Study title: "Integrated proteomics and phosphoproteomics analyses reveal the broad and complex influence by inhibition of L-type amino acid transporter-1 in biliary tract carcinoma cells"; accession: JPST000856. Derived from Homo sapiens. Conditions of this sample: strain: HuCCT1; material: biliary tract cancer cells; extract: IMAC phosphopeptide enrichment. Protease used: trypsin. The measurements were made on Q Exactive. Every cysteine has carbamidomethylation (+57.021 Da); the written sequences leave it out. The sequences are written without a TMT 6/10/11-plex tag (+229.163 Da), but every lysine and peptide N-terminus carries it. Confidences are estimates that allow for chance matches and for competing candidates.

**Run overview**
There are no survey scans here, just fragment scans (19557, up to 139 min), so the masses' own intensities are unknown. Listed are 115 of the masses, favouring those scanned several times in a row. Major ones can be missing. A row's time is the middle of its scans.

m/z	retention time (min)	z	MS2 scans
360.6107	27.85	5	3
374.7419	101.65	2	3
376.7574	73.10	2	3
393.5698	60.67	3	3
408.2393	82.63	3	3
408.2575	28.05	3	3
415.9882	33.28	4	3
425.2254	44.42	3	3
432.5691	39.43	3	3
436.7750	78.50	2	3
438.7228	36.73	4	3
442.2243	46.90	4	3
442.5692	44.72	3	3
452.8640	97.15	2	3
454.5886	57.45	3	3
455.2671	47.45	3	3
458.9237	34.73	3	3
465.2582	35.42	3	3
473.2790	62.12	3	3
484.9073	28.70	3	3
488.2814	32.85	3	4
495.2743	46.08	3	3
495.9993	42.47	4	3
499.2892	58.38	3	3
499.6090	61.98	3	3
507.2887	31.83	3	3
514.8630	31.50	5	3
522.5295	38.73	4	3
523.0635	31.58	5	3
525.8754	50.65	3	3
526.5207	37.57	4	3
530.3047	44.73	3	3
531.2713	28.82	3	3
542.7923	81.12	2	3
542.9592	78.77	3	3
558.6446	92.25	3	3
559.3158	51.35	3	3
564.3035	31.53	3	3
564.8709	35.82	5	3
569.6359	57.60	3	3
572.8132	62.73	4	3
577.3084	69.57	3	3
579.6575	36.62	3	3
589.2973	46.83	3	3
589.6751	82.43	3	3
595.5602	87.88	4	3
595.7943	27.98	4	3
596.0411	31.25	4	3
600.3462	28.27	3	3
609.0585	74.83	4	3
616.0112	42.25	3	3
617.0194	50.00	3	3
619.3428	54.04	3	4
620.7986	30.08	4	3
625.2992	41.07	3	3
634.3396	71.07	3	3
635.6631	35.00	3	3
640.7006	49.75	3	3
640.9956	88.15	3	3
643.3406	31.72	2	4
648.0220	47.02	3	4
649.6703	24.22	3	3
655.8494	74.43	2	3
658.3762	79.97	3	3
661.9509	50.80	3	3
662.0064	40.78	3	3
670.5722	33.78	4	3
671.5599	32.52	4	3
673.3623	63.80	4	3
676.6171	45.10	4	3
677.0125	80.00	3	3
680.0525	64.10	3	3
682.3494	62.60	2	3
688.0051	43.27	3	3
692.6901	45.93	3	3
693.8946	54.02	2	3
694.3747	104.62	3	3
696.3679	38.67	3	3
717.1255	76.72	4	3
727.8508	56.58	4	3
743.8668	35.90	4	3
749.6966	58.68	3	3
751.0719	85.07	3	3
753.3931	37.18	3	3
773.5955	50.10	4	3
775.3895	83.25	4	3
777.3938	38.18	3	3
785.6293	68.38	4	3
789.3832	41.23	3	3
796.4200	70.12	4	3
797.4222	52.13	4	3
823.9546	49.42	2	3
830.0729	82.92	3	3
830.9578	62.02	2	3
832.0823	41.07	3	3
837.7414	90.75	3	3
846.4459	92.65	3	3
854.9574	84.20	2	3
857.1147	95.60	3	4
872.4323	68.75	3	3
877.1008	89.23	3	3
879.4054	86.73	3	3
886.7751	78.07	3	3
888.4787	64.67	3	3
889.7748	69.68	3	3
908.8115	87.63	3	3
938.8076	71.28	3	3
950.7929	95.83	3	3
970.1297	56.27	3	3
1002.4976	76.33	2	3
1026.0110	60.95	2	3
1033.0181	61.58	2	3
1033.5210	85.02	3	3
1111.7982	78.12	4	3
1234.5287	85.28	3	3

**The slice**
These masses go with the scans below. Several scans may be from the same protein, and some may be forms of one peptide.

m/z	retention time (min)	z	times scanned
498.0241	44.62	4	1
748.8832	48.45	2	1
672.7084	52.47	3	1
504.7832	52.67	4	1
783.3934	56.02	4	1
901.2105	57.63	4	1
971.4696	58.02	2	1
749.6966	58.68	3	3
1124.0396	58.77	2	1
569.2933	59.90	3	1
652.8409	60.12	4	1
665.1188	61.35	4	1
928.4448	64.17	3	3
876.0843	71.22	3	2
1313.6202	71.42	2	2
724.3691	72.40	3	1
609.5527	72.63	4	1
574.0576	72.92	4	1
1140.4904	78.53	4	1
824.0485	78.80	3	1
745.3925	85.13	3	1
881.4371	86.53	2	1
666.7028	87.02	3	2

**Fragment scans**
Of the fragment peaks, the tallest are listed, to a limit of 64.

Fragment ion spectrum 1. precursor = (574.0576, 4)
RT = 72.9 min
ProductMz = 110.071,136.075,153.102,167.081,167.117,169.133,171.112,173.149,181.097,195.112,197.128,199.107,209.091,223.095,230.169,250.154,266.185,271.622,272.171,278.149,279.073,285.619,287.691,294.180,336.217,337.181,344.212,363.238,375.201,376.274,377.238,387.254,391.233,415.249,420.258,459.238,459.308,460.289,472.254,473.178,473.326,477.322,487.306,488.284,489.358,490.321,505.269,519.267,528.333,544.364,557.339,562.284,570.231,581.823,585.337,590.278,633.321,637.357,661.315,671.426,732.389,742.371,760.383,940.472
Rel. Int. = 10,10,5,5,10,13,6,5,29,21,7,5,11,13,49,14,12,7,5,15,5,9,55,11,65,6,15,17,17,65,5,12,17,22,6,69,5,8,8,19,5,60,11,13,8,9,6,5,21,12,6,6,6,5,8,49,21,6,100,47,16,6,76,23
What each peak is:
376.274: y1
477.322: y2
287.691: y3^2+
671.426: y4
336.217: y4^2+
344.212: b1
459.238: b2
590.278: b3
661.315: b4
760.383: b5
459.308: y2-H2O
377.238: y5-NH3^2+
742.371: b5-H2O
940.472: b7-H3PO4
562.284: a3
633.321: a4
732.389: a5
167.117: internal PP-CO
169.133: internal VP-CO
171.112: internal AV
181.097: internal PT-H2O
195.112: internal PP
197.128: internal VP
199.107: internal PT
279.073: internal PT(ph)
294.180: internal PPV
391.233: internal PPPV
473.178: internal PT(ph)PP
488.284: internal PPPPV
570.231: internal PT(ph)PPP
585.337: internal PPPPPV
230.169: cleaved tag
Interpretation: NDMAVPT(ph)PPPPPVPPTK - very strong, 99%

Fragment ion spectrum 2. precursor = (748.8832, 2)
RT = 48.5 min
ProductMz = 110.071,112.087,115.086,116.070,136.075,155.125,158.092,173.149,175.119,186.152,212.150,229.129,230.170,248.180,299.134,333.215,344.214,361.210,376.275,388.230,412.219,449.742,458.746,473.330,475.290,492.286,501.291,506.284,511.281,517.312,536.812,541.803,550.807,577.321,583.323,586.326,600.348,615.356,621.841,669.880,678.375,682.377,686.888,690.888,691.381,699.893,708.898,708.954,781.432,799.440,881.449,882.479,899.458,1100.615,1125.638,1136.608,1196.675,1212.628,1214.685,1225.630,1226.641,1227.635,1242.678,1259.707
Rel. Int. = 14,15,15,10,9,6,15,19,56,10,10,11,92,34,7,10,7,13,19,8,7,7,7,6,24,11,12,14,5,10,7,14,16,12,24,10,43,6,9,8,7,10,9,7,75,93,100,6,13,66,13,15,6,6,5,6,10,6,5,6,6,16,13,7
What each peak is:
175.119: y1
388.230: y4
615.356: y6
799.440: y8
361.210: b1
517.312: b2
158.092: y1-NH3
229.129: y2-NH3
781.432: y8-H2O
882.479: y9-H3PO4
600.348: b3-H3PO4
449.742: b6-H3PO4^2+
506.284: b7-H3PO4^2+
541.803: b8-H3PO4^2+
577.321: b9-H3PO4^2+
333.215: a1
699.893: precursor-H3PO4^2+
299.134: internal PSN
412.219: internal PSNL
112.087: imm. R-NH3
230.170: cleaved tag
Interpretation: MRT(ph)PSNLAAAR - very strong, 98%

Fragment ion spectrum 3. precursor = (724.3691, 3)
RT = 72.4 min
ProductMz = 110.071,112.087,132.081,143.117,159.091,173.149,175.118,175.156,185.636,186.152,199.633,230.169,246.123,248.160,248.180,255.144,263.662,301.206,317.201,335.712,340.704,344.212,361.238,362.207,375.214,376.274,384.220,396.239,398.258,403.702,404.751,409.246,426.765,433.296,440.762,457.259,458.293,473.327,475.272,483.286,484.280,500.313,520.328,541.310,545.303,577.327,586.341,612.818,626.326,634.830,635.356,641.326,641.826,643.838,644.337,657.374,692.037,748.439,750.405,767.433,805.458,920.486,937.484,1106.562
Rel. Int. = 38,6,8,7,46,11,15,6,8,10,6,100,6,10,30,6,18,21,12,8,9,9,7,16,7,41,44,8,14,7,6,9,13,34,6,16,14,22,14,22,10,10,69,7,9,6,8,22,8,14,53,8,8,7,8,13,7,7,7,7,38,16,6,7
What each peak is:
376.274: y1
433.296: y2
520.328: y3
635.356: y4
748.439: y5
805.458: y6
920.486: y7
1106.562: y8
344.212: b1
500.313: b2
483.286: b2-NH3
340.704: b4-H3PO4^2+
767.433: b5-H3PO4
384.220: b5-H3PO4^2+
440.762: b6-H3PO4^2+
484.280: b7-H3PO4^2+
634.830: b9-H3PO4^2+
112.087: imm. R-NH3
159.091: imm. W
230.169: cleaved tag
Interpretation: NRPT(ph)SISWDGLDSGK - moderate, 70% or NRPTS(ph)ISWDGLDSGK - very weak, 30%
The site of the modification is ambiguous.

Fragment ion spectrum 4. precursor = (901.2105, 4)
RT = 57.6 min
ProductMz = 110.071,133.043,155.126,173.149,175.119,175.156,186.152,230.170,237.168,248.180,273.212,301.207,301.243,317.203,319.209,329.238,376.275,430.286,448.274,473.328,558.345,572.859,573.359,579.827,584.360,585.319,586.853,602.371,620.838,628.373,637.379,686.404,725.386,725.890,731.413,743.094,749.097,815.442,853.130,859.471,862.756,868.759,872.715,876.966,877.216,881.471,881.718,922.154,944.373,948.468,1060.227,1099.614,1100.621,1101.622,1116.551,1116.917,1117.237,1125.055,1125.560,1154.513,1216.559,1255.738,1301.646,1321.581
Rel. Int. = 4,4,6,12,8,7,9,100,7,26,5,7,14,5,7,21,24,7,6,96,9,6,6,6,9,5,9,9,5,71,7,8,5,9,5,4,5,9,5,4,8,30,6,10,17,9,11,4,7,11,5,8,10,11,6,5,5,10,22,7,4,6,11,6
What each peak is:
376.275: y1
473.328: y2
237.168: y2^2+
602.371: y3
731.413: y4
948.468: y6
1125.055: y19^2+
329.238: b1
430.286: b2
558.345: b3
686.404: b4
815.442: b5
586.853: b6^2+
725.890: b8^2+
584.360: y3-H2O
1116.551: y19-NH3^2+
1255.738: b7-H3PO4
628.373: b7-H3PO4^2+
301.243: a1
133.043: imm. C(cam)
230.170: cleaved tag
1125.560: y19^2+ isotope
Interpretation: VTQQEKT(ph)PPPRPSPLEAGSDGCEEPK - strong, 95%

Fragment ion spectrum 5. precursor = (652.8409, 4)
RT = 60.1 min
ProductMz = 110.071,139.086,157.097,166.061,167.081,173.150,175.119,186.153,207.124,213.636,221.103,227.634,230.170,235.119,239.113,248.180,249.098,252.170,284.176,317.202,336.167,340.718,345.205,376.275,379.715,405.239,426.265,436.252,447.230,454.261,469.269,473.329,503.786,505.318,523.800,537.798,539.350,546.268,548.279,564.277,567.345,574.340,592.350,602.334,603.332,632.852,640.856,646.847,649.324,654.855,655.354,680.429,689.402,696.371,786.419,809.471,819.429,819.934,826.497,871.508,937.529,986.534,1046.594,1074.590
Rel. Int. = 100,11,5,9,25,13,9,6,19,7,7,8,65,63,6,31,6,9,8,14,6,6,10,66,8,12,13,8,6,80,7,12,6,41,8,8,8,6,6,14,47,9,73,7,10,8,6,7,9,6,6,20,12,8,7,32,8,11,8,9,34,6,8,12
What each peak is:
376.275: y1
505.318: y2
592.350: y3
689.402: y4
345.205: y4^2+
317.202: b1
454.261: b2
227.634: b2^2+
567.345: b3
284.176: b3^2+
680.429: b4
340.718: b4^2+
809.471: b5
405.239: b5^2+
937.529: b6
469.269: b6^2+
1074.590: b7
537.798: b7^2+
654.855: b9^2+
819.429: b12^2+
574.340: y3-H2O
379.715: y5-H3PO4^2+
871.508: y6-H3PO4
986.534: y7-H3PO4
786.419: y12-H3PO4^2+
436.252: b2-H2O
696.371: b10-H2O^2+
426.265: a2
539.350: a3
1046.594: a7
207.124: internal HP-CO
221.103: internal HT-H2O
235.119: internal HP
239.113: internal HT
336.167: internal PHT
564.277: internal PHTLD
110.071: imm. H
230.170: cleaved tag
655.354: b9^2+ isotope
819.934: b12^2+ isotope
Interpretation: SHILEQHPHTLDLS(ph)PSEK picked at isotope +2 - strong, 95% or SHILEQHPHT(ph)LDLSPSEK picked at isotope +2 - very weak, 5%
The site of the modification is ambiguous.

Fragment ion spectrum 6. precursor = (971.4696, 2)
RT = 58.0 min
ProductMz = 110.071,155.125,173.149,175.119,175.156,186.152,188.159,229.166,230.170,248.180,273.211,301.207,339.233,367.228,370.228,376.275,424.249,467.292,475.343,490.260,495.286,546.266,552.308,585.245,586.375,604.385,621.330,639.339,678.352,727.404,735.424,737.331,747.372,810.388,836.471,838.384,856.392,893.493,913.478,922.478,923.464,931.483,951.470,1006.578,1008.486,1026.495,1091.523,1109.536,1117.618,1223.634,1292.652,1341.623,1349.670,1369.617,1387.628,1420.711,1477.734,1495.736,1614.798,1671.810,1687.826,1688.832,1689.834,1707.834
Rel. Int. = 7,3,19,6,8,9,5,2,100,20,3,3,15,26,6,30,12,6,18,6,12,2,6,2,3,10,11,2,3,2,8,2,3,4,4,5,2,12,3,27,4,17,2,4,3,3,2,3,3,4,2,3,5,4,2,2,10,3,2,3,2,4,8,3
What each peak is:
376.275: y1
475.343: y2
604.385: y3
735.424: y4
836.471: y5
893.493: y6
1006.578: y7
1223.634: y9
367.228: b1
424.249: b2
495.286: b3
552.308: b4
586.375: y3-H2O
1292.652: y10-H3PO4
1349.670: y11-H3PO4
1420.711: y12-H3PO4
1477.734: y13-H3PO4
621.330: b5-H3PO4
678.352: b6-H3PO4
838.384: b7-H3PO4
951.470: b8-H3PO4
1008.486: b9-H3PO4
1109.536: b10-H3PO4
1369.617: b12-H3PO4
339.233: a1
467.292: a3
922.478: precursor-H3PO4^2+
110.071: imm. H
230.170: cleaved tag
Interpretation: HGAGS(ph)GCLGTMEVK - very strong, 99%

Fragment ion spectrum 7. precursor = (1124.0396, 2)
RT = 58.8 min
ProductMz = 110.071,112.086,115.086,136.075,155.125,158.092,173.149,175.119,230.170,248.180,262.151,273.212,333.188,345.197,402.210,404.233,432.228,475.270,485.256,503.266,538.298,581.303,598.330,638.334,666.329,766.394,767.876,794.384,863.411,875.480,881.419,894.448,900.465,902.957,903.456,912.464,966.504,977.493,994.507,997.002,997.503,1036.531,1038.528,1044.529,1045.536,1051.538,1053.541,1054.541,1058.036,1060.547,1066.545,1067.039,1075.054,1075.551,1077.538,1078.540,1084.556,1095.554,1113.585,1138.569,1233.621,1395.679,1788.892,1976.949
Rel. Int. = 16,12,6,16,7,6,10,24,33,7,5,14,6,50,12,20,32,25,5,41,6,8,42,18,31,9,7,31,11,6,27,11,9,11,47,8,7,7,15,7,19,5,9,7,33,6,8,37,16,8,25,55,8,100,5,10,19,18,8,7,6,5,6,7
What each peak is:
175.119: y1
262.151: y2
333.188: y3
345.197: b1
432.228: b2
503.266: b3
666.329: b4
794.384: b5
881.419: b6
994.507: b7
1095.554: b8
1395.679: b10
158.092: y1-NH3
402.210: y4-H3PO4
598.330: y6-H3PO4
902.957: y16-H3PO4^2+
485.256: b3-H2O
863.411: b6-H2O
1077.538: b8-H2O
767.876: b11-NH3^2+
404.233: a2
475.270: a3
638.334: a4
766.394: a5
966.504: a7
1075.054: precursor-H3PO4^2+
110.071: imm. H
112.086: imm. R-NH3
136.075: imm. Y
230.170: cleaved tag
Interpretation: DSAYQSITHYRPVS(ph)ASR - very strong, 99%

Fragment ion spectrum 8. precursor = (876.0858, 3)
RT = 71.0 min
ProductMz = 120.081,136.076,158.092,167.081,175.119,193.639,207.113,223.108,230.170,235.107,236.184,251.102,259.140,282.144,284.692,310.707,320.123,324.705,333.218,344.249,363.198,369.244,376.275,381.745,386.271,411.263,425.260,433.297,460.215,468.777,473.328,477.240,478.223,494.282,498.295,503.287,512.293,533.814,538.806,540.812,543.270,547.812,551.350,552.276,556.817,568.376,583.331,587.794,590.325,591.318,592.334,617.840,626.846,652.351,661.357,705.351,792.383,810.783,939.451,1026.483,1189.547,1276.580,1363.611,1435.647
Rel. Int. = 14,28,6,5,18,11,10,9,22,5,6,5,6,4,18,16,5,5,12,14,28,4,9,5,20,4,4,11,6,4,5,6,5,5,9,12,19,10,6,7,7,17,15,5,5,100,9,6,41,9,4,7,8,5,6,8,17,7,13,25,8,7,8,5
What each peak is:
175.119: y1
363.198: y3
477.240: y4
590.325: y5
705.351: y6
792.383: y7
939.451: y8
1026.483: y9
1189.547: y10
1276.580: y11
1363.611: y12
386.271: b1
193.639: b1^2+
158.092: y1-NH3
259.140: y2-NH3
460.215: y4-NH3
568.376: b3-H3PO4
284.692: b3-H3PO4^2+
333.218: b4-H3PO4^2+
381.745: b5-H3PO4^2+
425.260: b6-H3PO4^2+
468.777: b7-H3PO4^2+
512.293: b8-H3PO4^2+
552.276: b8-H2O^2+
547.812: b9-H3PO4^2+
587.794: b9-H2O^2+
583.331: b10-H3PO4^2+
626.846: b11-H3PO4^2+
207.113: internal SF-CO
223.108: internal SY-CO
235.107: internal SF
251.102: internal SY
282.144: internal PPS
120.081: imm. F
136.076: imm. Y
230.170: cleaved tag
Interpretation: RLS(ph)PPSSSAASSYSFSDLNSTR - very strong, 99%

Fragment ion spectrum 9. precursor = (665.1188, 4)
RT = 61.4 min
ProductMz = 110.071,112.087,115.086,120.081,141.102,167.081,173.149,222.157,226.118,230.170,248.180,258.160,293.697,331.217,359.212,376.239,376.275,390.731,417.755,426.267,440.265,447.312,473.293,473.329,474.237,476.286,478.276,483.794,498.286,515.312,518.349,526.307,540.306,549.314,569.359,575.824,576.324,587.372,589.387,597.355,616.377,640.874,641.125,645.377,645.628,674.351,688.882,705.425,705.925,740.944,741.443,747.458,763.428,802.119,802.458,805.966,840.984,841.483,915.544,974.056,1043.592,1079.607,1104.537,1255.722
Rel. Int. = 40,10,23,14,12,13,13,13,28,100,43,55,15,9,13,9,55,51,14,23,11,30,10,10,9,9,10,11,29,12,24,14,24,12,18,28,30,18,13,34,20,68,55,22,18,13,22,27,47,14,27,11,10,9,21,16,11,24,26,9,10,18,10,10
What each peak is:
376.275: y1
447.312: y2
518.349: y3
589.387: y4
747.458: y6
915.544: y8
705.425: y12^2+
740.944: y13^2+
840.984: y15^2+
359.212: b1
515.312: b2
258.160: b2^2+
498.286: b2-NH3
597.355: b3-NH3
390.731: b5-H3PO4^2+
440.265: b6-H3PO4^2+
1079.607: b8-H3PO4
540.306: b8-H3PO4^2+
575.824: b9-H3PO4^2+
331.217: a1
226.118: internal PAG
112.087: imm. R-NH3
230.170: cleaved tag
576.324: b9-H3PO4^2+ isotope
Interpretation: ERVPS(ph)VAEAPQLRPAGTAAAK - very strong, 99%

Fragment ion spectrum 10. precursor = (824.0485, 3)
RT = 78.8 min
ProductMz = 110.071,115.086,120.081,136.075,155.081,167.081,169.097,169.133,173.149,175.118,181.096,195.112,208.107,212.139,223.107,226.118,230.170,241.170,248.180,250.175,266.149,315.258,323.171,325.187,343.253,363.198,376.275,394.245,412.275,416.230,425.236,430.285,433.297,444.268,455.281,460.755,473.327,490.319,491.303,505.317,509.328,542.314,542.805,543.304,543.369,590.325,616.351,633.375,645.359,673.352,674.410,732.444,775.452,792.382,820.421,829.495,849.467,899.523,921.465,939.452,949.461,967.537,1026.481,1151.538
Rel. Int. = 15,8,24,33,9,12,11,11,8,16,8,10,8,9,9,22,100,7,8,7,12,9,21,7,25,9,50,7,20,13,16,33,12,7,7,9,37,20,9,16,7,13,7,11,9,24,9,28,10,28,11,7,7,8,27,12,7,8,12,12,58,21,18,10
What each peak is:
175.118: y1
363.198: y3
590.325: y5
792.382: y7
939.452: y8
1026.481: y9
343.253: b1
430.285: b2
412.275: b2-H2O
509.328: b3-H2O
315.258: a1
120.081: imm. F
136.075: imm. Y
230.170: cleaved tag
Interpretation: LSPPS(ph)SSAASSYSFSDLNSTR - very weak, 25% or LSPPSSS(ph)AASSYSFSDLNSTR - very weak, 20% or LSPPSS(ph)SAASSYSFSDLNSTR - very weak, 20% or LS(ph)PPSSSAASSYSFSDLNSTR - very weak, 10%
The site of the modification is ambiguous.

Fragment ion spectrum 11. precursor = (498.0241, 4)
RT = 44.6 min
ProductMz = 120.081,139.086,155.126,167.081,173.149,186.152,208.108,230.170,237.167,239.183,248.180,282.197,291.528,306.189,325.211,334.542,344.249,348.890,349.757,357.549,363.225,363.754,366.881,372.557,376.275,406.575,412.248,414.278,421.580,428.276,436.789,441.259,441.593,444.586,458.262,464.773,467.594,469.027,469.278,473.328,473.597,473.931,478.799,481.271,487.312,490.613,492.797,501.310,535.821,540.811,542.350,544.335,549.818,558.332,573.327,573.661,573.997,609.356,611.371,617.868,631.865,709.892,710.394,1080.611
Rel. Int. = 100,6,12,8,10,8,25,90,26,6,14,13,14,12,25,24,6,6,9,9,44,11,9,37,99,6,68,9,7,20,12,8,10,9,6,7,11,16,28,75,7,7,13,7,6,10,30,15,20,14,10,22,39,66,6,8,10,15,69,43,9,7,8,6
What each peak is:
376.275: y1
473.328: y2
237.167: y2^2+
436.789: b3^2+
291.528: b3^3+
501.310: b4^2+
334.542: b4^3+
558.332: b5^2+
372.557: b5^3+
631.865: b6^2+
421.580: b6^3+
542.350: y3-H3PO4
363.754: b2-NH3^2+
428.276: b3-NH3^2+
492.797: b4-NH3^2+
549.818: b5-NH3^2+
709.892: b8-H3PO4^2+
120.081: imm. F
230.170: cleaved tag
710.394: b8-H3PO4^2+ isotope
Interpretation: RKEENFSS(ph)PK - strong, 85% or RKEENFS(ph)SPK - very weak, 15%
The site of the modification is ambiguous.

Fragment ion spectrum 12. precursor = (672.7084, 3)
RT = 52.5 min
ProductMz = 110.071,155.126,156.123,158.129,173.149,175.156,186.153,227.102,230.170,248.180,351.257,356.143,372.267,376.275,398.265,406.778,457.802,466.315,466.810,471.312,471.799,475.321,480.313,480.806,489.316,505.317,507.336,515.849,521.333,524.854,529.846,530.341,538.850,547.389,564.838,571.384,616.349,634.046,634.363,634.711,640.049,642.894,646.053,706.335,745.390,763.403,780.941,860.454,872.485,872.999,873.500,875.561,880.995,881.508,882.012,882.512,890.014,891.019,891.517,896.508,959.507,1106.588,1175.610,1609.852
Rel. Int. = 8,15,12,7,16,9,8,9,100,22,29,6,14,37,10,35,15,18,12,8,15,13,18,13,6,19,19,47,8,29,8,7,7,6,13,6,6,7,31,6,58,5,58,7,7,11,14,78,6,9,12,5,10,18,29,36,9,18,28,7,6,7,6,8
What each peak is:
376.275: y1
505.317: y2
634.363: y3
763.403: y4
860.454: y5
1106.588: y7
372.267: b2^2+
616.349: y3-H2O
745.390: y4-H2O
1175.610: y8-H3PO4
706.335: y9-H2O^2+
406.778: b3-H3PO4^2+
480.313: b4-H3PO4^2+
529.846: b5-H3PO4^2+
642.894: b7-H3PO4^2+
640.049: precursor-H3PO4^3+
356.143: internal PEE
230.170: cleaved tag
Interpretation: KRS(ph)FVPEEEK - very strong, 99%

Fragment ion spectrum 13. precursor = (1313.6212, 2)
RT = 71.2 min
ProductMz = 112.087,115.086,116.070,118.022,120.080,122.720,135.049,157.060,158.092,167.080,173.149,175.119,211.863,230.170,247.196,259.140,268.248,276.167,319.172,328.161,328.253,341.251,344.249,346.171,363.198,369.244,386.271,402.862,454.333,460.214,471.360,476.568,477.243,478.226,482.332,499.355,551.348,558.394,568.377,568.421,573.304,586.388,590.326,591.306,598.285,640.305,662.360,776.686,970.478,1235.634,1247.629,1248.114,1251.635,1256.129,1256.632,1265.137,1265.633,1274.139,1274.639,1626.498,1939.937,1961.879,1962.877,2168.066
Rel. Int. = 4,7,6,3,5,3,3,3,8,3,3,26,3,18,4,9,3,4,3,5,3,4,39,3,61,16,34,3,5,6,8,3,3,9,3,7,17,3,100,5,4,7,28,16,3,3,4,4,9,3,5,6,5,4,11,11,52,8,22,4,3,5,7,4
What each peak is:
175.119: y1
276.167: y2
363.198: y3
477.243: y4
590.326: y5
386.271: b1
499.355: b2
586.388: b3
158.092: y1-NH3
259.140: y2-NH3
346.171: y3-NH3
460.214: y4-NH3
573.304: y5-NH3
482.332: b2-NH3
568.377: b3-H2O
471.360: a2
558.394: a3
112.087: imm. R-NH3
120.080: imm. F
230.170: cleaved tag
Interpretation: RLSPPSSS(ph)AASSYSFSDLNSTR - very weak, 15% or RLSPPSSSAASSYSFS(ph)DLNSTR - very weak, 10% or RLSPPS(ph)SSAASSYSFSDLNSTR - very weak, 10% or RLSPPSSSAAS(ph)SYSFSDLNSTR - very weak, 10%
The site of the modification is ambiguous.

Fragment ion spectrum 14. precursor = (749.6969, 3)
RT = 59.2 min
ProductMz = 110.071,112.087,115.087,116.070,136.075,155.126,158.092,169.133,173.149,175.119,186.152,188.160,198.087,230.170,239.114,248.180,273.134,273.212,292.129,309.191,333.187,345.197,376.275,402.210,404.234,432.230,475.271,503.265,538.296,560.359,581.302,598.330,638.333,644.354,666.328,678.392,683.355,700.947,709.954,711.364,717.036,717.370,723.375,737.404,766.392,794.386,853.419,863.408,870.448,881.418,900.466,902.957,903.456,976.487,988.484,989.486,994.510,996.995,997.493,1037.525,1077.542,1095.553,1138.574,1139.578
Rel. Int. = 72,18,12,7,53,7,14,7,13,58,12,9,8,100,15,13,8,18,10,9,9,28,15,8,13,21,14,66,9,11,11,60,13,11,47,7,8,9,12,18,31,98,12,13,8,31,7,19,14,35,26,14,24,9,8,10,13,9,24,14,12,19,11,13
Same neutral mass as scan 7, at another charge and at about the same time. Shared peaks include scan 7's b3, b4, b5, b6, b7, b8, y1 and y3.
What each peak is:
175.119: y1
333.187: y3
345.197: b1
432.230: b2
503.265: b3
666.328: b4
794.386: b5
881.418: b6
994.510: b7
1095.553: b8
158.092: y1-NH3
402.210: y4-H3PO4
598.330: y6-H3PO4
902.957: y16-H3PO4^2+
863.408: b6-H2O
976.487: b7-H2O
1077.542: b8-H2O
404.234: a2
475.271: a3
638.333: a4
766.392: a5
853.419: a6
717.036: precursor-H3PO4^3+
239.114: internal TH
292.129: internal YQ
110.071: imm. H
112.087: imm. R-NH3
136.075: imm. Y
230.170: cleaved tag
903.456: y16-H3PO4^2+ isotope
Interpretation: DSAYQSITHYRPVS(ph)ASR - very strong, 98%

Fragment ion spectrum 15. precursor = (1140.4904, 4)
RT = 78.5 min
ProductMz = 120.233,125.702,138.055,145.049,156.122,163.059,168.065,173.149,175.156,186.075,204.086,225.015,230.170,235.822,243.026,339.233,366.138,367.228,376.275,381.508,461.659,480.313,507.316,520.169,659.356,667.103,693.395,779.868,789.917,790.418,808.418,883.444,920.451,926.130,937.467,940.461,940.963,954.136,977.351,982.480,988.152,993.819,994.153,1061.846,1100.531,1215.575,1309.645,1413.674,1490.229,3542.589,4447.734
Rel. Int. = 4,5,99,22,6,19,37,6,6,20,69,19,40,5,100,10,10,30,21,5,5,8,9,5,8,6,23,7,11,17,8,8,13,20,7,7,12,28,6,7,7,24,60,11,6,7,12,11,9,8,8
What each peak is: nothing assigned
Interpretation: no confident match

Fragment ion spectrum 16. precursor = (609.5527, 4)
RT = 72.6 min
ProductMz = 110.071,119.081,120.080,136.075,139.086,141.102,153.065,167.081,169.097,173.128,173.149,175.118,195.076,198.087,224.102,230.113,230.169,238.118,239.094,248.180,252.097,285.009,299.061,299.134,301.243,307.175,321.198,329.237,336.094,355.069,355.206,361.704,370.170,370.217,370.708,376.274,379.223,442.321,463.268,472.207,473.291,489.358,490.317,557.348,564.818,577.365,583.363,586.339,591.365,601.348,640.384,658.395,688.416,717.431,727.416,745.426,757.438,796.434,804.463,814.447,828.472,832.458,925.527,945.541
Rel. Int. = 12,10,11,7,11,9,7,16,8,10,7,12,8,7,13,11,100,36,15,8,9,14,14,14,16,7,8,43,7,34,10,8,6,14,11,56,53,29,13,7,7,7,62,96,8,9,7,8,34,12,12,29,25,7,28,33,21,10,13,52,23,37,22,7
What each peak is:
376.274: y1
490.317: y2
591.365: y3
688.416: y4
329.237: b1
442.321: b2
557.348: b3
658.395: b4
745.426: b5
832.458: b6
945.541: b7
473.291: y2-NH3
757.438: y5-H3PO4
379.223: y5-H3PO4^2+
828.472: y6-H3PO4
925.527: y7-H3PO4
463.268: y7-H3PO4^2+
640.384: b4-H2O
727.416: b5-H2O
814.447: b6-H2O
301.243: a1
717.431: a5
804.463: a6
141.102: internal AP-CO
169.097: internal AP
336.094: internal PAS(ph)
230.169: cleaved tag
Interpretation: VLDTSSLT(ph)QSAPAS(ph)PTNK - weak, 55% or VLDTSSLTQS(ph)APAS(ph)PTNK - weak, 45%
The site of the modification is ambiguous.

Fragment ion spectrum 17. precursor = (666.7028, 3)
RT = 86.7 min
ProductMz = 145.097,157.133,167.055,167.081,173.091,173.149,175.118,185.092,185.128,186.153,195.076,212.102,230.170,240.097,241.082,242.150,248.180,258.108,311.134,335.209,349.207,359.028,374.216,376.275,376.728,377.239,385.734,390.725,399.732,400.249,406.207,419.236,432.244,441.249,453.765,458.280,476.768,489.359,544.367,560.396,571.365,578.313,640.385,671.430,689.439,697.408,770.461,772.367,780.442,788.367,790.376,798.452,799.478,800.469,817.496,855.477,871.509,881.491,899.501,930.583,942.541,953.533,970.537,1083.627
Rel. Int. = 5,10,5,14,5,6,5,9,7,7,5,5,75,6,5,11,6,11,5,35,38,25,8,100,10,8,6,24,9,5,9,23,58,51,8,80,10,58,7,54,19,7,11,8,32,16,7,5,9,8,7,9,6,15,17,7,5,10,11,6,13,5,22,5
What each peak is: nothing assigned
Interpretation: not identified

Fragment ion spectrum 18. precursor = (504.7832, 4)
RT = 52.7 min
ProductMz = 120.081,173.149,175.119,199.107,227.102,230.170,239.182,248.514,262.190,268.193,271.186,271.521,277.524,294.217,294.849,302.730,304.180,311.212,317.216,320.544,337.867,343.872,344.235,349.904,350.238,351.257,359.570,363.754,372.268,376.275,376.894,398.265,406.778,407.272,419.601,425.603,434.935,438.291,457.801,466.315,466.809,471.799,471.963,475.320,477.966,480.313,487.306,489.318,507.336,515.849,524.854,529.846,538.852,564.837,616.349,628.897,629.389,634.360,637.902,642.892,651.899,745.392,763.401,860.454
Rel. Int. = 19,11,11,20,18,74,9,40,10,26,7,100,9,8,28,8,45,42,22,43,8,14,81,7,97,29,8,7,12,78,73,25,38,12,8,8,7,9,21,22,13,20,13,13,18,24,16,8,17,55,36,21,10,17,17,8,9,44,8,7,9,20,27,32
The same neutral mass as scan 12, at another charge and at about the same time. Recurring here: that scan's b2^2+, y1, y3, y4 and y5.
What each peak is:
376.275: y1
634.360: y3
763.401: y4
860.454: y5
294.217: b1^2+
372.268: b2^2+
248.514: b2^3+
304.180: b3^3+
487.306: y2-H2O
616.349: y3-H2O
745.392: y4-H2O
363.754: b2-NH3^2+
406.778: b3-H3PO4^2+
480.313: b4-H3PO4^2+
529.846: b5-H3PO4^2+
642.892: b7-H3PO4^2+
120.081: imm. F
230.170: cleaved tag
Interpretation: KRS(ph)FVPEEEK - very strong, 99%

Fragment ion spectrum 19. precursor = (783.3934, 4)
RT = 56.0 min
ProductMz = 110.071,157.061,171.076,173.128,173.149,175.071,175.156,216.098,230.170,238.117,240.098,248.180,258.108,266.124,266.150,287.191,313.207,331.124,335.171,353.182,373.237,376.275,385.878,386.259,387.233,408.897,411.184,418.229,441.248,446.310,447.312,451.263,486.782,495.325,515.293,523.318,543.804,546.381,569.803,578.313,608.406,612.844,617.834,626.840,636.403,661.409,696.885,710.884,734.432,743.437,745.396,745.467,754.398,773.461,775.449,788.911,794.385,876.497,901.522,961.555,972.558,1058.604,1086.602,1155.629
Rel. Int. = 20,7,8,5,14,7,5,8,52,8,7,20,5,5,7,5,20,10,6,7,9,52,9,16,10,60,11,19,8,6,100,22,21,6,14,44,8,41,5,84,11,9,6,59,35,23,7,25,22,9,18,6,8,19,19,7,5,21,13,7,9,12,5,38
What each peak is:
376.275: y1
447.312: y2
546.381: y3
661.409: y4
775.449: y5
876.497: y6
287.191: b1
386.259: b2
523.318: b3
636.403: b4
773.461: b5
387.233: b5^2+
901.522: b6
451.263: b6^2+
972.558: b7
486.782: b7^2+
515.293: b8^2+
1086.602: b9
543.804: b9^2+
1058.604: y8-H2O
1155.629: b10-H3PO4
578.313: b10-H3PO4^2+
626.840: b11-H3PO4^2+
710.884: b13-H3PO4^2+
754.398: b14-H3PO4^2+
794.385: b14-H2O^2+
495.325: a3
608.406: a4
745.467: a5
157.061: internal SS-H2O
175.071: internal SS
216.098: internal TN
266.124: internal HQ
266.150: internal PPA
331.124: internal TND
353.182: internal PPAS
110.071: imm. H
230.170: cleaved tag
Interpretation: GVHIHQAGGS(ph)PPASSTSSSSLTNDVAK - very strong, 99%

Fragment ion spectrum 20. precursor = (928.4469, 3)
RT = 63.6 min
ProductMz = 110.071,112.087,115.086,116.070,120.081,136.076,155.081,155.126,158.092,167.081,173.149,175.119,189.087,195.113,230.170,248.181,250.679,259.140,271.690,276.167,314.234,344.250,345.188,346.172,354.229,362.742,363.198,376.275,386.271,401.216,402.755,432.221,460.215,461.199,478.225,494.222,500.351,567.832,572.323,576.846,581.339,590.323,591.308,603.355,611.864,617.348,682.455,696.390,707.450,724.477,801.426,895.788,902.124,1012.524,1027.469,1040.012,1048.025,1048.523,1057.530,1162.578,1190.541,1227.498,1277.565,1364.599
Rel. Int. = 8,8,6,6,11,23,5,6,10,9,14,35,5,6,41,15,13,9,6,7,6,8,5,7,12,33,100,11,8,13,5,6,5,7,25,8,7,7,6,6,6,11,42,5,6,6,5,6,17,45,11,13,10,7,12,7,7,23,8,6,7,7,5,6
Relative to scan 8, the neutral mass is about 157.08 Da heavier. The peaks in common include that scan's b1, y1 and y3.
What each peak is:
175.119: y1
276.167: y2
363.198: y3
478.225: y4
591.308: y5
1027.469: y9
1190.541: y10
1277.565: y11
386.271: b1
271.690: b2^2+
158.092: y1-NH3
259.140: y2-NH3
345.188: y3-H2O
346.172: y3-NH3
460.215: y4-H2O
461.199: y4-NH3
724.477: b4-H2O
362.742: b4-H2O^2+
1048.025: b18-H3PO4^2+
895.788: precursor-H3PO4^3+
189.087: internal ST
195.113: internal PP
112.087: imm. R-NH3
120.081: imm. F
136.076: imm. Y
230.170: cleaved tag
Interpretation: RRLSPPSSSAAS(ph)SYSFSDLN(deam)STR - strong, 90%

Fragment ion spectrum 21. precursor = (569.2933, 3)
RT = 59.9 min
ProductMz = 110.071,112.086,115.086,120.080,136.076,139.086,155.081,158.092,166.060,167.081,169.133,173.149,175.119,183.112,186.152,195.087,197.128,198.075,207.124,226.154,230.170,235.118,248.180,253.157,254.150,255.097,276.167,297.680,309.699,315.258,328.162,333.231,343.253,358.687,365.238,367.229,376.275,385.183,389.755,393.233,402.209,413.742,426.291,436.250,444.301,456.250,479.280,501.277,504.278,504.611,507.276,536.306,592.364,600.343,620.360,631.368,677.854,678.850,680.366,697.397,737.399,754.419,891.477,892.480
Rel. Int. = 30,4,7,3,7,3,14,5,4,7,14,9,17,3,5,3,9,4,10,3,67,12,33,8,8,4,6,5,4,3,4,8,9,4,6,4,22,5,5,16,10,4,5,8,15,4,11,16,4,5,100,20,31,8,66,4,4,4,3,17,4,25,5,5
What each peak is:
175.119: y1
276.167: y2
393.233: b1
507.276: b2
620.360: b3
456.250: b6^2+
158.092: y1-NH3
402.209: y4-H3PO4
501.277: y5-H3PO4
600.343: y6-H3PO4
697.397: y7-H3PO4
754.419: y8-H3PO4
891.477: y9-H3PO4
365.238: a1
479.280: a2
592.364: a3
155.081: internal GP
169.133: internal PV-CO
195.087: internal HG
197.128: internal PV
207.124: internal PH-CO
235.118: internal PH
254.150: internal GPV
110.071: imm. H
112.086: imm. R-NH3
136.076: imm. Y
230.170: cleaved tag
892.480: y9-H3PO4 isotope
Interpretation: YNIPHGPVVGS(ph)TR - strong, 90% or YNIPHGPVVGST(ph)R - very weak, 5%
The site of the modification is ambiguous.

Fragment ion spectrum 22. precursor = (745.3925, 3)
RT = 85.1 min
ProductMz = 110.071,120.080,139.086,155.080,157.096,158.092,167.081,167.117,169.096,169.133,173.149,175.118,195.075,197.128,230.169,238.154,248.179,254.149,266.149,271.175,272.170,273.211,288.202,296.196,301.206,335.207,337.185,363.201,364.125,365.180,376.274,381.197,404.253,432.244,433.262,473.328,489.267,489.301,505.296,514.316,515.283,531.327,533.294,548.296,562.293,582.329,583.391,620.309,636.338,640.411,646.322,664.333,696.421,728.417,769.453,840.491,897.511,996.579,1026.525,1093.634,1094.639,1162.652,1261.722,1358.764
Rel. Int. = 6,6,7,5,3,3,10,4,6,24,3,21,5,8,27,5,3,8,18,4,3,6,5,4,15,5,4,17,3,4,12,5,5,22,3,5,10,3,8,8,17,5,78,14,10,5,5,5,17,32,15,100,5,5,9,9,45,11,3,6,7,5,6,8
What each peak is:
175.118: y1
288.202: y2
583.391: y5
640.411: y6
769.453: y7
840.491: y8
897.511: y9
996.579: y10
1093.634: y11
301.206: b1
432.244: b2
533.294: b3
664.333: b4
158.092: y1-NH3
271.175: y2-NH3
1162.652: y12-H3PO4
1261.722: y13-H3PO4
515.283: b3-H2O
646.322: b4-H2O
273.211: a1
404.253: a2
505.296: a3
636.338: a4
155.080: internal GP
157.096: internal VG
169.133: internal PV-CO
197.128: internal PV
254.149: internal PVG
296.196: internal PVV
364.125: internal VS(ph)P
230.169: cleaved tag
1094.639: y11 isotope
Interpretation: AMTMPP(ox)VS(ph)PVGAEGPVVLR picked at isotope +1 - moderate, 70% or AMTMP(ox)PVS(ph)PVGAEGPVVLR picked at isotope +1 - very weak, 20%
The site of the modification is ambiguous.

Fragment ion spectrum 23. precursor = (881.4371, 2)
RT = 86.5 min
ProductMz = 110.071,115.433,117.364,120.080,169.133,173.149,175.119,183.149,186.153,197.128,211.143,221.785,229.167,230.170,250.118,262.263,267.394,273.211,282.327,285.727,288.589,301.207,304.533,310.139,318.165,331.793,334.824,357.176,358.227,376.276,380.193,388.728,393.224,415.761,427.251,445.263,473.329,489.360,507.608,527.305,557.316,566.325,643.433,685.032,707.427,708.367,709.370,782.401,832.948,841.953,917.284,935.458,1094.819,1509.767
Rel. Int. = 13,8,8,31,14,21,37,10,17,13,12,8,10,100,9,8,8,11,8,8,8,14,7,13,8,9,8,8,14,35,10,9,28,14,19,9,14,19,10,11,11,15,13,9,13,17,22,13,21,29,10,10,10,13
What each peak is:
175.119: y1
393.224: y3
708.367: y6
301.207: b1
358.227: b2
445.263: b3
427.251: b3-H2O
273.211: a1
120.080: imm. F
230.170: cleaved tag
Interpretation: AGSIS(ph)TLDSLDFAR - weak, 40% or AGSIST(ph)LDSLDFAR - very weak, 25% or AGS(ph)ISTLDSLDFAR - very weak, 25%
The site of the modification is ambiguous.

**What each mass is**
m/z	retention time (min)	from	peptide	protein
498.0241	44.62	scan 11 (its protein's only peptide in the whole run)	RKEENFSS(ph)PK (site uncertain)	SMC6 (rests on one peptide)
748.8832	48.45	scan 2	MRT(ph)PSNLAAAR	PBRM1
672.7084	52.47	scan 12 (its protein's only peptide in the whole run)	KRS(ph)FVPEEEK	PHF14 (rests on one peptide)
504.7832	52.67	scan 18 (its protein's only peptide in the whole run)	KRS(ph)FVPEEEK	PHF14 (rests on one peptide)
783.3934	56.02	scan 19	GVHIHQAGGS(ph)PPASSTSSSSLTNDVAK	RPTOR
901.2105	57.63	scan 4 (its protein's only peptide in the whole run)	VTQQEKT(ph)PPPRPSPLEAGSDGCEEPK	SPINDOC (rests on one peptide)
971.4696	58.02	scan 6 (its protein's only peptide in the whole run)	HGAGS(ph)GCLGTMEVK	PARD6B (rests on one peptide)
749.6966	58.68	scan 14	DSAYQSITHYRPVS(ph)ASR	EMD
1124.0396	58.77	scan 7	DSAYQSITHYRPVS(ph)ASR	EMD
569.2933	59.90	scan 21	YNIPHGPVVGS(ph)TR (site uncertain)	EMD
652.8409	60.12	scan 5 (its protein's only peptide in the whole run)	SHILEQHPHTLDLS(ph)PSEK picked at isotope +2 (site uncertain)	SPINDOC (rests on one peptide)
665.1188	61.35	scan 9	ERVPS(ph)VAEAPQLRPAGTAAAK	KANK2
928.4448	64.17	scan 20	RRLSPPSSSAAS(ph)SYSFSDLN(deam)STR	EMD
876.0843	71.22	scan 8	RLS(ph)PPSSSAASSYSFSDLNSTR	EMD
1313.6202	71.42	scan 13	RLSPPSSS(ph)AASSYSFSDLNSTR (only a guess)	EMD, if the peptide is right
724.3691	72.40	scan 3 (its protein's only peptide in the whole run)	NRPT(ph)SISWDGLDSGK (site uncertain)	PEBP1 (rests on one peptide)
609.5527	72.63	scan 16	VLDTSSLT(ph)QSAPAS(ph)PTNK (site uncertain)	RPTOR
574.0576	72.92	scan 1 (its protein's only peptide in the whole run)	NDMAVPT(ph)PPPPPVPPTK	MED15 (rests on one peptide)
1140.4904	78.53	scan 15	unknown	-
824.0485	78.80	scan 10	LSPPS(ph)SSAASSYSFSDLNSTR (only a guess)	EMD, if the peptide is right
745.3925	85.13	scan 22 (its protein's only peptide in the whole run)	AMTMPP(ox)VS(ph)PVGAEGPVVLR picked at isotope +1 (site uncertain)	SPTBN2 (rests on one peptide)
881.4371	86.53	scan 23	AGSIS(ph)TLDSLDFAR (site uncertain)	RELCH
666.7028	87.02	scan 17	unknown	-

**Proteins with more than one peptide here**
- Scans 4 and 5: 2 peptides of Spindlin interactor and repressor of chromatin-binding protein (SPINDOC, Q9BUA3). These scans cover residues 43-68 and 108-125 of its 381 residues.
- Scans 7, 8, 14, 20 and 21: 4 peptides of Emerin (EMD, P50402). These scans cover residues 19-31, 46-68 and 158-174 of its 254 residues. Scans 10 and 13 may belong here too.
- Scans 16 and 19: 2 peptides of Regulatory-associated protein of mTOR (RPTOR, Q8N122). These scans cover residues 850-894 of its 1335 residues.